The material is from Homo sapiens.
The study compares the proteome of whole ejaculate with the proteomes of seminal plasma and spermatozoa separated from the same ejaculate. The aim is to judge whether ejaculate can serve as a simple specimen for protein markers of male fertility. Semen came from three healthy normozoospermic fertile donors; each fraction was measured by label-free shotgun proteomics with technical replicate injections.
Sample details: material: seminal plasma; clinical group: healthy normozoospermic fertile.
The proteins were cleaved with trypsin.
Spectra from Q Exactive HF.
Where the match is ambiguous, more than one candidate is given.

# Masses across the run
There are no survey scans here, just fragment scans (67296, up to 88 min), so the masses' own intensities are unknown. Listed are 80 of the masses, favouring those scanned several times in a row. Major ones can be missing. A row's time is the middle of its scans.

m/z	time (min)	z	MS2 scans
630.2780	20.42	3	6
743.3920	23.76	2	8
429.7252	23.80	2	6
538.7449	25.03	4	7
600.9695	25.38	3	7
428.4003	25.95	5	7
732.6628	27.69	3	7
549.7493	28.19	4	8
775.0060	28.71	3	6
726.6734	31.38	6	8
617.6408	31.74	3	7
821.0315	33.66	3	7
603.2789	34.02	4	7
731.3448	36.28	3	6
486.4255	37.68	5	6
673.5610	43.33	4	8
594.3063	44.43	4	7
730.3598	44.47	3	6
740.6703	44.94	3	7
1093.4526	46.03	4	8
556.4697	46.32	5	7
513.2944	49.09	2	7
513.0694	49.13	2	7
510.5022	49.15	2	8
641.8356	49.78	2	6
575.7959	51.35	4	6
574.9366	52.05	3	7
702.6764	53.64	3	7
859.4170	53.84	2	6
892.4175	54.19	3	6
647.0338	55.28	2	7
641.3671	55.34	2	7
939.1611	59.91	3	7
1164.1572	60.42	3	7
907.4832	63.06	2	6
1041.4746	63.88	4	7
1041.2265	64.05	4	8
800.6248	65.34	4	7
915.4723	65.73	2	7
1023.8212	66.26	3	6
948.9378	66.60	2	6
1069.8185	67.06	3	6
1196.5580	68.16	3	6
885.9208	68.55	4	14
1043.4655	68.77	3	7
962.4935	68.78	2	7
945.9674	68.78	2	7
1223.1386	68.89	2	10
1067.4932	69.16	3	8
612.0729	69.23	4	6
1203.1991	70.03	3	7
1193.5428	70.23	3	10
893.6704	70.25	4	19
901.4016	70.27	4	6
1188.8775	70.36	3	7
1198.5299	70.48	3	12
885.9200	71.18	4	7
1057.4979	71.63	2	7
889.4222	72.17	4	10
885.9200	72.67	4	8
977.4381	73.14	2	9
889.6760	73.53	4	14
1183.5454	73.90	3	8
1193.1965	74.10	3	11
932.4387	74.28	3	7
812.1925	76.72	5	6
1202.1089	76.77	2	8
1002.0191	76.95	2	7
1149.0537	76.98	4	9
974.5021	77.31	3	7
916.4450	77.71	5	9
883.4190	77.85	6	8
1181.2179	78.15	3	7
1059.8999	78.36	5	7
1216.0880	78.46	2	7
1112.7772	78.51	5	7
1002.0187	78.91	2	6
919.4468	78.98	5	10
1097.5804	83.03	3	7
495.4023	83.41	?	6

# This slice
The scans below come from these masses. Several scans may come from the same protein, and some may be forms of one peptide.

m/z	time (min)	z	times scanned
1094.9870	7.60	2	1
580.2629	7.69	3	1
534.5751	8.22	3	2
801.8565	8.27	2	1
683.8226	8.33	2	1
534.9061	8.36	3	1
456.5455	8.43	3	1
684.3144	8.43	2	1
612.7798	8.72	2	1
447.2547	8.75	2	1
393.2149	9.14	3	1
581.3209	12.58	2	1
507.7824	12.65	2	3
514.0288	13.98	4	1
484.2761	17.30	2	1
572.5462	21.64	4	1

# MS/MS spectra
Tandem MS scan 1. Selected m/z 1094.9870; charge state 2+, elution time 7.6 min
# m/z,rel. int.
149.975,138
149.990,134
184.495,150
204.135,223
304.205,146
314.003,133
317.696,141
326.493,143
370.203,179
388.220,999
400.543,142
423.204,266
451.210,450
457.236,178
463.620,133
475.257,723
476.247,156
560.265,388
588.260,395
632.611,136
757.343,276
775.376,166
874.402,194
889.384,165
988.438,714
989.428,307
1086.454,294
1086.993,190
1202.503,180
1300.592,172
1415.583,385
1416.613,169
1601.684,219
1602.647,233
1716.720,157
Candidate: GGQAHHGTQNPSQDQGNSPSGK (confidence 0.90)
Source protein: Semenogelin-2 (SEMG2, Q02383)
Peak identities: 204.135 y2 | 370.203 y4-18 | 388.220 y4 | 451.210 b5 | 457.236 y5-18 | 475.257 y5 | 588.260 b6 | 757.343 y8-17 | 874.402 b9 | 889.384 y9 | 988.438 b10 | 1300.592 b13 | 1415.583 b14 | 1601.684 y16

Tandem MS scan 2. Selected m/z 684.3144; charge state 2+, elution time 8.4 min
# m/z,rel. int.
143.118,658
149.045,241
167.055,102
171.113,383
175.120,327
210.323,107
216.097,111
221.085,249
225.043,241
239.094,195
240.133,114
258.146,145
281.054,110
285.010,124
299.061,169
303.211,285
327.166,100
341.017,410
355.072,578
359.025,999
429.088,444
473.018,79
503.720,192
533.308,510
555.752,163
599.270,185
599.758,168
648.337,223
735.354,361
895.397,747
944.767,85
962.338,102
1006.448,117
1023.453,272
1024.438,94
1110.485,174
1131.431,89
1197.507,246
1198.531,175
Candidate: GLSSQC(cam)SN(deam)TEKR (confidence 0.99)
Source protein: Semenogelin-2 (SEMG2, Q02383)
Peak identities: 143.118 a2 | 171.113 b2 | 175.120 y1 | 216.097 int. SQ | 240.133 b3-18 | 258.146 b3 | 303.211 y2 | 327.166 b4-18 | 503.720 y8-17^2+ | 533.308 y4 | 555.752 y9^2+ | 599.270 y10^2+ | 648.337 y5 | 735.354 y6 | 895.397 y7 | 1023.453 y8 | 1110.485 y9 | 1197.507 y10

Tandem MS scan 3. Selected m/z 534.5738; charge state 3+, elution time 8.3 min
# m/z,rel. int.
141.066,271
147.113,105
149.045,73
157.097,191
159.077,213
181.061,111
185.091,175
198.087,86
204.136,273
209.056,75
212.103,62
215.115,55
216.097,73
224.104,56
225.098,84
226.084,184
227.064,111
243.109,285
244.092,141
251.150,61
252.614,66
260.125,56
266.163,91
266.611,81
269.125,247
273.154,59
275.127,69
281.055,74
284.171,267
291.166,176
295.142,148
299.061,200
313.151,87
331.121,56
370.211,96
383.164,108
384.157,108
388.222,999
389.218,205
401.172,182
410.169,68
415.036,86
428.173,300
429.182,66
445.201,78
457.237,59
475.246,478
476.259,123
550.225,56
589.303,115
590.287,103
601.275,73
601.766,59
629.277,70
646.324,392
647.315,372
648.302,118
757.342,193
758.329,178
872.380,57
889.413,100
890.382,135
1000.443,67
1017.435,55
Compared with scan 1, the neutral mass is about 587.26 Da lighter. Shared peaks include that scan's y2, y4 and y5. Moved by the same mass: that scan's b10 to 401.172 (b4 here).
Candidate: GTQNPSQDQGNSPSGK (confidence 0.90)
Source protein: Semenogelin-2 (SEMG2, Q02383) (or a close relative)
Peak identities: 141.066 b2-18 | 147.113 y1 | 157.097 int. PS-28 | 159.077 b2 | 185.091 int. PS | 198.087 int. SQ-18 | 204.136 y2 | 212.103 int. NP | 215.115 int. QN-28 | 216.097 int. SQ | 243.109 int. QN | 244.092 int. QD | 269.125 b3-18 | 273.154 y3-18 | 291.166 y3 | 295.142 int. PSQ-18 | 313.151 int. PSQ | 370.211 y4-18 | 383.164 b4-18 | 384.157 b4-17 | 388.222 y4 | 401.172 b4 | 445.201 y9^2+ | 457.237 y5-18 | 475.246 y5 | 589.303 y6 | 601.275 y12^2+ | 629.277 y7-17 | 646.324 y7 | 757.342 y8-17 | 872.380 y9-17 | 889.413 y9 | 1000.443 y10-17

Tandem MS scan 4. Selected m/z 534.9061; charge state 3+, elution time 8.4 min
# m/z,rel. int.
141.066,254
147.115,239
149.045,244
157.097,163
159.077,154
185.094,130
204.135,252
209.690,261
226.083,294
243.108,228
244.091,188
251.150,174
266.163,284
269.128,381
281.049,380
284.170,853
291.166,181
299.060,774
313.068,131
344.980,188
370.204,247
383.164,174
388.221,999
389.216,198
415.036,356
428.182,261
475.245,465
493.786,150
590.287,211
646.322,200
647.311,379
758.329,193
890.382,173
Compared with scan 3, the neutral mass is about 1.00 Da heavier. Shared peaks include scan 3's b2, y1, y2, y3, y4 and y5. Moved by the same mass: that scan's y6 to 590.287, y7 to 647.311.
Candidate: GTQNPSQDQGN(deam)SPSGK (confidence 0.95)
Source protein: Semenogelin-2 (SEMG2, Q02383) (or a close relative)
Peak identities: 141.066 b2-18 | 147.115 y1 | 157.097 int. PS-28 | 159.077 b2 | 185.094 int. PS | 204.135 y2 | 243.108 int. QN | 244.091 int. QD | 269.128 b3-18 | 291.166 y3 | 370.204 y4-18 | 383.164 b4-18 | 388.221 y4 | 428.182 int. PSQD | 475.245 y5 | 590.287 y6 | 647.311 y7 | 758.329 y8-17 | 890.382 y9

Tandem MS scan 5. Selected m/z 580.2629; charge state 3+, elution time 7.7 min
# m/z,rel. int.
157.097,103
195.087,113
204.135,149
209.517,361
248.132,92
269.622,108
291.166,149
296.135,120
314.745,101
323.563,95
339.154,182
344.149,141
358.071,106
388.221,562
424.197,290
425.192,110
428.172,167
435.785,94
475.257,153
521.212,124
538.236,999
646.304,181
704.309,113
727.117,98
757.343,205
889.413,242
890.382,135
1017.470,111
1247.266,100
Against scan 3, the neutral mass is about 137.07 Da heavier. The peaks in common include that scan's y2, y3, y4, y5 and y9. Moved by the same mass: scan 3's b4 to 538.236 (b5 here).
Candidate: HGTQNPSQDQGNSPSGK (confidence 0.99)
Source protein: Semenogelin-2 (SEMG2, Q02383)
Peak identities: 195.087 b2 | 204.135 y2 | 269.622 b5^2+ | 291.166 y3 | 296.135 b3 | 388.221 y4 | 424.197 b4 | 475.257 y5 | 521.212 b5-17 | 538.236 b5 | 646.304 y7 | 704.309 b7-18 | 757.343 y8-17 | 889.413 y9 | 1017.470 y10

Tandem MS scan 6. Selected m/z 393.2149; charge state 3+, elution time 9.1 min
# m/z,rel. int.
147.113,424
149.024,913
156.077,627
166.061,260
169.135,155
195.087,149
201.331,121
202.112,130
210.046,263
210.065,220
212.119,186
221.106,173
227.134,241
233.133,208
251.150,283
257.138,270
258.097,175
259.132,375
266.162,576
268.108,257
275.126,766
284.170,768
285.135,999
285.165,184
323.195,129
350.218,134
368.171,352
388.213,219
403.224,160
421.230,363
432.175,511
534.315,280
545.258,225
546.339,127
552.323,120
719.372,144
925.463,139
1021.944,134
Candidate: FHM(ox)IVIHHK (confidence 0.99)
Source protein: Semenogelin-2 (SEMG2, Q02383)
Peak identities: 147.113 y1 | 257.138 a2 | 266.162 y2-18 | 284.170 y2 | 285.135 b2 | 350.218 int. VIH | 368.171 b3-64 | 421.230 y3 | 534.315 y4 | 545.258 b4

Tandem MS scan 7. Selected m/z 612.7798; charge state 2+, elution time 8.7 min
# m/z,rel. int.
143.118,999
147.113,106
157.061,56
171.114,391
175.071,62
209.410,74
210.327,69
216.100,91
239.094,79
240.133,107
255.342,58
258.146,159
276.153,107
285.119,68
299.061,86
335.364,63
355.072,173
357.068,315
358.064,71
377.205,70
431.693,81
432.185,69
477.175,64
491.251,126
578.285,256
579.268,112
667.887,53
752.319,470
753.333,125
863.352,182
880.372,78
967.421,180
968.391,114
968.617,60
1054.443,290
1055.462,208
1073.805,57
Compared with scan 2, the neutral mass is about 143.07 Da lighter. Recurring here: that scan's b2 and b3. Moved by the same mass: that scan's y7 to 752.319 (y6 here), y8 to 880.372 (y7 here), y9 to 967.421 (y8 here), y10 to 1054.443 (y9 here).
Candidate: GLSSQC(pam)SNTEK (confidence 0.90)
Source protein: Semenogelin-2 (SEMG2, Q02383)
Peak identities: 143.118 a2 | 147.113 y1 | 157.061 int. SS-18 | 171.114 b2 | 175.071 int. SS | 216.100 int. SQ | 240.133 b3-18 | 258.146 b3 | 276.153 y2 | 377.205 y3 | 431.693 y7-18^2+ | 432.185 y7-17^2+ | 477.175 int. SSQC(pam) | 491.251 y4 | 578.285 y5 | 752.319 y6 | 863.352 y7-17 | 880.372 y7 | 967.421 y8 | 1054.443 y9

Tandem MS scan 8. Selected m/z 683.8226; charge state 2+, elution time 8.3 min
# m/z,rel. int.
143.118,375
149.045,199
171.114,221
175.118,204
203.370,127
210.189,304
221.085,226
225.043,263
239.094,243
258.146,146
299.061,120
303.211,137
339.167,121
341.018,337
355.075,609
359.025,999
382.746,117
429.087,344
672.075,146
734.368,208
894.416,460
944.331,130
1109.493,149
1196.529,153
Compared with scan 2, this peptide measures about 0.98 Da lighter. The peaks in common include scan 2's b2, b3, y1 and y2. Shifted by that mass: scan 2's y6 to 734.368, y7 to 894.416, y9 to 1109.493, y10 to 1196.529.
Candidate: GLSSQC(cam)SNTEKR (confidence 0.99)
Source protein: Semenogelin-2 (SEMG2, Q02383)
Peak identities: 143.118 a2 | 171.114 b2 | 175.118 y1 | 258.146 b3 | 303.211 y2 | 734.368 y6 | 894.416 y7 | 1109.493 y9 | 1196.529 y10

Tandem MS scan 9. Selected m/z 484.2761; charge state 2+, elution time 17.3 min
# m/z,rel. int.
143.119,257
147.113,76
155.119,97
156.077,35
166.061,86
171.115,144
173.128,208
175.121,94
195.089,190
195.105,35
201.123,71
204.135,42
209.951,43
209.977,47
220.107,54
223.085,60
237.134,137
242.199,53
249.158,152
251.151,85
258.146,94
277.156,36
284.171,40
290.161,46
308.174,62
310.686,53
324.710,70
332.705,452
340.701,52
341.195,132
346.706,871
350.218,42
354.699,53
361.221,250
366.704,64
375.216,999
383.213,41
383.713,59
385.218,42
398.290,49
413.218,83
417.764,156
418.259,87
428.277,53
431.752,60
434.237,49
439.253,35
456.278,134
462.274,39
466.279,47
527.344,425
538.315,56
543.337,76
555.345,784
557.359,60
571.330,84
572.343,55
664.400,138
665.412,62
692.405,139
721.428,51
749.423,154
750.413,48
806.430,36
Candidate: RLWVHGLS (confidence 0.95)
Source protein: Semenogelin-2 (SEMG2, Q02383) (or a close relative)
Peak identities: 143.119 int. GL-28 | 171.115 int. GL | 195.089 int. HG | 201.123 y2-18 | 237.134 int. VH | 242.199 a2 | 258.146 y3-18 | 308.174 int. HGL | 346.706 b5^2+ | 366.704 b6-17^2+ | 375.216 b6^2+ | 413.218 y4 | 428.277 a3 | 439.253 b3-17 | 456.278 b3 | 538.315 b4-17 | 555.345 b4 | 692.405 b5 | 721.428 a6 | 749.423 b6

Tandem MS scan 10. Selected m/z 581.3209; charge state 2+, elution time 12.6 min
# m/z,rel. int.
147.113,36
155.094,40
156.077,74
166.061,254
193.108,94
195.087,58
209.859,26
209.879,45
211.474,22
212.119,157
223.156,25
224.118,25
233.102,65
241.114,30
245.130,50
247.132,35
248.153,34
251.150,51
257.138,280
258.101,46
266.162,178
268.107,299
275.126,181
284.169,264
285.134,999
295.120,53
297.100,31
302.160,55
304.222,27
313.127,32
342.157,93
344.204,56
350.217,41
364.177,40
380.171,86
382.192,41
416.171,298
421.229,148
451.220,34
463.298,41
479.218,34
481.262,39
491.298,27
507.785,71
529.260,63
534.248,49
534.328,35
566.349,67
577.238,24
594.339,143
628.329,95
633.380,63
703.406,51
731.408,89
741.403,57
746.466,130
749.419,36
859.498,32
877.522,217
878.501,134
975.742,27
Against scan 6, the neutral mass is about 16.00 Da lighter. Recurring here: that scan's b2, y1, y2 and y3. Shifted by that mass: scan 6's b4 to 529.260.
Candidate: FHMIVIHHK (confidence 0.99)
Source protein: Semenogelin-2 (SEMG2, Q02383)
Peak identities: 147.113 y1 | 223.156 int. IH-28 | 245.130 int. MI | 251.150 int. IH | 257.138 a2 | 266.162 y2-18 | 275.126 int. HH | 284.169 y2 | 285.134 b2 | 350.217 int. VIH | 382.192 int. HMI | 416.171 b3 | 421.229 y3 | 463.298 int. IVIH | 507.785 y8^2+ | 529.260 b4 | 628.329 b5 | 633.380 y5 | 741.403 b6 | 746.466 y6 | 877.522 y7

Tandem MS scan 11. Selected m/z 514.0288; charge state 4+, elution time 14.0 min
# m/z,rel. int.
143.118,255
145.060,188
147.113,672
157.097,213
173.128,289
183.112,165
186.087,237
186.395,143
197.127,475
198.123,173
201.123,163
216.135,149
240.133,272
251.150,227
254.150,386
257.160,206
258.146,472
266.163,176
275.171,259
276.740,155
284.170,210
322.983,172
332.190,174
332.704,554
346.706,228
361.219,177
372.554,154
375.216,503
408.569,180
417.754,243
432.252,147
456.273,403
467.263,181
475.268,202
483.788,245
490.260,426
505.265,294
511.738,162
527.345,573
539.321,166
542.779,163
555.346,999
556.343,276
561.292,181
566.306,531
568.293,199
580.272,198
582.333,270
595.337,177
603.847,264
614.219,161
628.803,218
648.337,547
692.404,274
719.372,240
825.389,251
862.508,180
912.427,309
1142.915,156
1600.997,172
Relative to scan 9, the neutral mass is about 1085.55 Da heavier. The peaks in common include scan 9's b3, b4, b5, b5^2+ and b6^2+.
Candidate: RLWVHGLSKEQASASGAQK (confidence 0.99)
Source protein: Semenogelin-2 (SEMG2, Q02383)
Peak identities: 147.113 y1 | 257.160 y2-18 | 258.146 y2-17 | 275.171 y2 | 346.706 b5^2+ | 375.216 b6^2+ | 456.273 b3 | 475.268 b8^2+ | 490.260 y5 | 527.345 a4 | 539.321 b9^2+ | 555.346 b4 | 561.292 y6 | 595.337 b10-17^2+ | 603.847 b10^2+ | 648.337 y7 | 692.404 b5 | 719.372 y8 | 862.508 b7

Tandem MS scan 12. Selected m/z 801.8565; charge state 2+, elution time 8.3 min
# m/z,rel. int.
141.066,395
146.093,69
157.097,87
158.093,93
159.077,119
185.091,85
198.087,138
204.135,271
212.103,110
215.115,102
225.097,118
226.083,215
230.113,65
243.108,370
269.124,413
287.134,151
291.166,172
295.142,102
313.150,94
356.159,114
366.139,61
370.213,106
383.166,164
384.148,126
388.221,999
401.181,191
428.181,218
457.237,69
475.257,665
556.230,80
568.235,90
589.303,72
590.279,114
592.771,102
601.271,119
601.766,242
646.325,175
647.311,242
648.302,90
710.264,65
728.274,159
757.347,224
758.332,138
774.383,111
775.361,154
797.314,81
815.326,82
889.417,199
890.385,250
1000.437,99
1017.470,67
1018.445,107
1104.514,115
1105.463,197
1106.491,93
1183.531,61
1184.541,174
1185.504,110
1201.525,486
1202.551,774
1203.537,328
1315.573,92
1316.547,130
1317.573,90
The same neutral mass as scan 4, in a different charge state and at about the same time. Shared peaks include that scan's b2, y2, y3, y4, y5, y6, y7 and y9.
Candidate: GTQNPSQDQGN(deam)SPSGK (confidence 0.98)
Source protein: Semenogelin-2 (SEMG2, Q02383) (or a close relative)
Peak identities: 141.066 b2-18 | 157.097 int. PS-28 | 159.077 b2 | 185.091 int. PS | 204.135 y2 | 212.103 int. NP | 215.115 int. QN-28 | 230.113 int. TQ | 243.108 int. QN | 269.124 b3-18 | 287.134 b3 | 291.166 y3 | 295.142 int. PSQ-18 | 313.150 int. PSQ | 370.213 y4-18 | 383.166 b4-18 | 384.148 b4-17 | 388.221 y4 | 401.181 b4 | 428.181 int. PSQD | 457.237 y5-18 | 475.257 y5 | 568.235 b6-17 | 590.279 y6 | 592.771 y12-18^2+ | 601.766 y12^2+ | 647.311 y7 | 757.347 y8-18 | 758.332 y8-17 | 775.361 y8 | 890.385 y9 | 1000.437 y10-18 | 1018.445 y10 | 1105.463 y11 | 1184.541 y12-18 | 1185.504 y12-17 | 1202.551 y12 | 1316.547 y13

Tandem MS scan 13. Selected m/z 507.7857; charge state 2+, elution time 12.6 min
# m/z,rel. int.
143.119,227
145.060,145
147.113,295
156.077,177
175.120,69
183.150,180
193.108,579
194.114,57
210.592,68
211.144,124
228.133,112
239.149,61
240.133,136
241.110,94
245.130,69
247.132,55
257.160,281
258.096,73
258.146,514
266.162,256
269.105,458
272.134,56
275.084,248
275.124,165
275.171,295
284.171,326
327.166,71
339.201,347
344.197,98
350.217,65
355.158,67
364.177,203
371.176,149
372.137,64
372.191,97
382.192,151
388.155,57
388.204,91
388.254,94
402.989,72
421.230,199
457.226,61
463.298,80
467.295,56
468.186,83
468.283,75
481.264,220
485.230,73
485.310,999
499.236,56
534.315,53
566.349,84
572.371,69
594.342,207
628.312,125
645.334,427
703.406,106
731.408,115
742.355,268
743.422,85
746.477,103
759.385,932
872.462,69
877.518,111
Relative to scan 10, this peptide measures about 147.07 Da lighter. Recurring here: that scan's y1, y2, y3, y6 and y7. Moved by the same mass: scan 10's b3 to 269.105 (b2 here), b4 to 382.192 (b3 here), b5 to 481.264 (b4 here), b6 to 594.342 (b5 here).
Candidate: HMIVIHHK (confidence 0.99)
Source protein: Semenogelin-2 (SEMG2, Q02383)
Peak identities: 147.113 y1 | 241.110 a2 | 266.162 y2-18 | 269.105 b2 | 284.171 y2 | 350.217 int. VIH | 364.177 b3-18 | 382.192 b3 | 421.230 y3 | 481.264 b4 | 534.315 y4 | 566.349 a5 | 594.342 b5 | 703.406 a6 | 731.408 b6 | 746.477 y6 | 877.518 y7

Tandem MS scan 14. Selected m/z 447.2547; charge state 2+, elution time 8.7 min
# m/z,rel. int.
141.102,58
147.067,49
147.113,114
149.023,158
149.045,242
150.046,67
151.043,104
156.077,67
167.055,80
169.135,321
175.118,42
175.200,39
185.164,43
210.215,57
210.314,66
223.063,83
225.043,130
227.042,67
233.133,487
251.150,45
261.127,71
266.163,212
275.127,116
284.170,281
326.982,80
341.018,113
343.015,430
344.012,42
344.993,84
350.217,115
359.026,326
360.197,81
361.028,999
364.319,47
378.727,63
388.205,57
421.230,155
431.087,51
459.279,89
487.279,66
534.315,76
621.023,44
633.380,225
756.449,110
Against scan 6, the neutral mass is about 284.13 Da lighter. Shared peaks include that scan's y1, y2, y3 and y4. Moved by the same mass: that scan's b4 to 261.127 (b2 here).
Candidate: M(ox)IVIHHK (confidence 0.99)
Source protein: Semenogelin-2 (SEMG2, Q02383)
Peak identities: 147.113 y1 | 233.133 a2 | 261.127 b2 | 266.163 y2-18 | 284.170 y2 | 350.217 int. VIH | 360.197 b3 | 421.230 y3 | 487.279 int. VIHH | 534.315 y4 | 633.380 y5

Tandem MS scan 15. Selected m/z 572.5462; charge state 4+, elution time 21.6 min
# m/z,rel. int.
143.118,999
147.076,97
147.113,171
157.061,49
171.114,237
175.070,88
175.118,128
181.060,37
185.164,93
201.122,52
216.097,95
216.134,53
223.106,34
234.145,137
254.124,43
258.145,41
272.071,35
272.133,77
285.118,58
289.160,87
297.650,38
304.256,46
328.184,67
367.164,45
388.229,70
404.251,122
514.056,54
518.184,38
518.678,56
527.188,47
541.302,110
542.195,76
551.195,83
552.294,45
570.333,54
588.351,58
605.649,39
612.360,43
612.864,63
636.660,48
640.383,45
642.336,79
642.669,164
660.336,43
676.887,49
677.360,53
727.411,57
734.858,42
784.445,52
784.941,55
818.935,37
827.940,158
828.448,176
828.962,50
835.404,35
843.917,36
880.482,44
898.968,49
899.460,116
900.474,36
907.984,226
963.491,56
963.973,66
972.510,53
Compared with scan 7, this peptide measures about 1062.61 Da heavier. The peaks in common include that scan's b2, b3 and y1.
Candidate: GLSSQC(cam)SNTEKRLWVHGLSK (confidence 0.99)
Source protein: Semenogelin-2 (SEMG2, Q02383)
Peak identities: 143.118 a2 | 147.076 int. SS-28 | 147.113 y1 | 157.061 int. SS-18 | 171.114 b2 | 175.070 int. SS | 201.122 int. LS | 216.097 int. SQ | 216.134 y2-18 | 234.145 y2 | 258.145 b3 | 404.251 y4 | 541.302 y5 | 605.649 y15^3+ | 640.383 y6 | 676.887 y11^2+ | 727.411 y12^2+ | 784.445 y13^2+ | 784.941 y13^2+ 13C | 818.935 y14-18^2+ | 827.940 y14^2+ | 828.448 y14^2+ 13C | 898.968 y15-18^2+ | 899.460 y15-17^2+ | 907.984 y15^2+ | 963.491 y16-17^2+

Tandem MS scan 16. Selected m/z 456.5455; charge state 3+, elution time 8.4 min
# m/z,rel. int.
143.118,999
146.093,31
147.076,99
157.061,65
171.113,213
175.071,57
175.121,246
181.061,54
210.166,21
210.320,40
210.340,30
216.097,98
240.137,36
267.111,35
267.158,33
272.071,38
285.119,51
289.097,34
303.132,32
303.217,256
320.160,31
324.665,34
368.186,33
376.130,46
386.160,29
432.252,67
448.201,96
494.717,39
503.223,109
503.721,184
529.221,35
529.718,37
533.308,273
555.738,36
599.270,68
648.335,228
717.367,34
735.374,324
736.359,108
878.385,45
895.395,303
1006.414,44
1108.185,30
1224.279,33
Same neutral mass as scan 2, at another charge and at about the same time. The peaks in common include scan 2's b2, y1, y2, y4, y5, y7, y9^2+ and y10^2+.
Candidate: GLSSQC(cam)SN(deam)TEKR (confidence 0.99)
Source protein: Semenogelin-2 (SEMG2, Q02383)
Peak identities: 143.118 a2 | 147.076 int. SS-28 | 157.061 int. SS-18 | 171.113 b2 | 175.071 int. SS | 175.121 y1 | 216.097 int. SQ | 240.137 b3-18 | 267.158 y4^2+ | 285.119 int. SSQ-18 | 289.097 int. QC(cam) | 303.132 int. SSQ | 303.217 y2 | 324.665 y5^2+ | 368.186 y6^2+ | 376.130 int. SQC(cam) | 432.252 y3 | 448.201 y7^2+ | 503.223 y8-18^2+ | 503.721 y8-17^2+ | 533.308 y4 | 555.738 y9^2+ | 599.270 y10^2+ | 648.335 y5 | 735.374 y6 | 878.385 y7-17 | 895.395 y7 | 1006.414 y8-17

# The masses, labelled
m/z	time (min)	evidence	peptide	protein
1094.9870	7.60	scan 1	GGQAHHGTQNPSQDQGNSPSGK	SEMG2
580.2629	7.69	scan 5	HGTQNPSQDQGNSPSGK	SEMG2
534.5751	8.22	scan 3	GTQNPSQDQGNSPSGK	SEMG2 (or a close relative)
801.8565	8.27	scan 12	GTQNPSQDQGN(deam)SPSGK	SEMG2 (or a close relative)
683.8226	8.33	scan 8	GLSSQC(cam)SNTEKR	SEMG2
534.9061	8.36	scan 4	GTQNPSQDQGN(deam)SPSGK	SEMG2 (or a close relative)
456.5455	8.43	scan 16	GLSSQC(cam)SN(deam)TEKR	SEMG2
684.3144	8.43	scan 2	GLSSQC(cam)SN(deam)TEKR	SEMG2
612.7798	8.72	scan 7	GLSSQC(pam)SNTEK	SEMG2
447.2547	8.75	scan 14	M(ox)IVIHHK	SEMG2
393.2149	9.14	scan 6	FHM(ox)IVIHHK	SEMG2
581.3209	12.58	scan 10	FHMIVIHHK	SEMG2
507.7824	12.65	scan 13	HMIVIHHK	SEMG2
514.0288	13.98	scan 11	RLWVHGLSKEQASASGAQK	SEMG2
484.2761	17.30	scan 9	RLWVHGLS	SEMG2 (or a close relative)
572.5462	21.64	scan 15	GLSSQC(cam)SNTEKRLWVHGLSK	SEMG2

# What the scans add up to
- Scans 1, 2, 3, 4, 5, 6, 7, 8, 9, 10, 11, 12, 13, 14, 15 and 16: 11 peptides of Semenogelin-2 (SEMG2, Q02383). These scans cover residues 123-183 of its 582 residues. 2 of the peptides could also come from a close relative.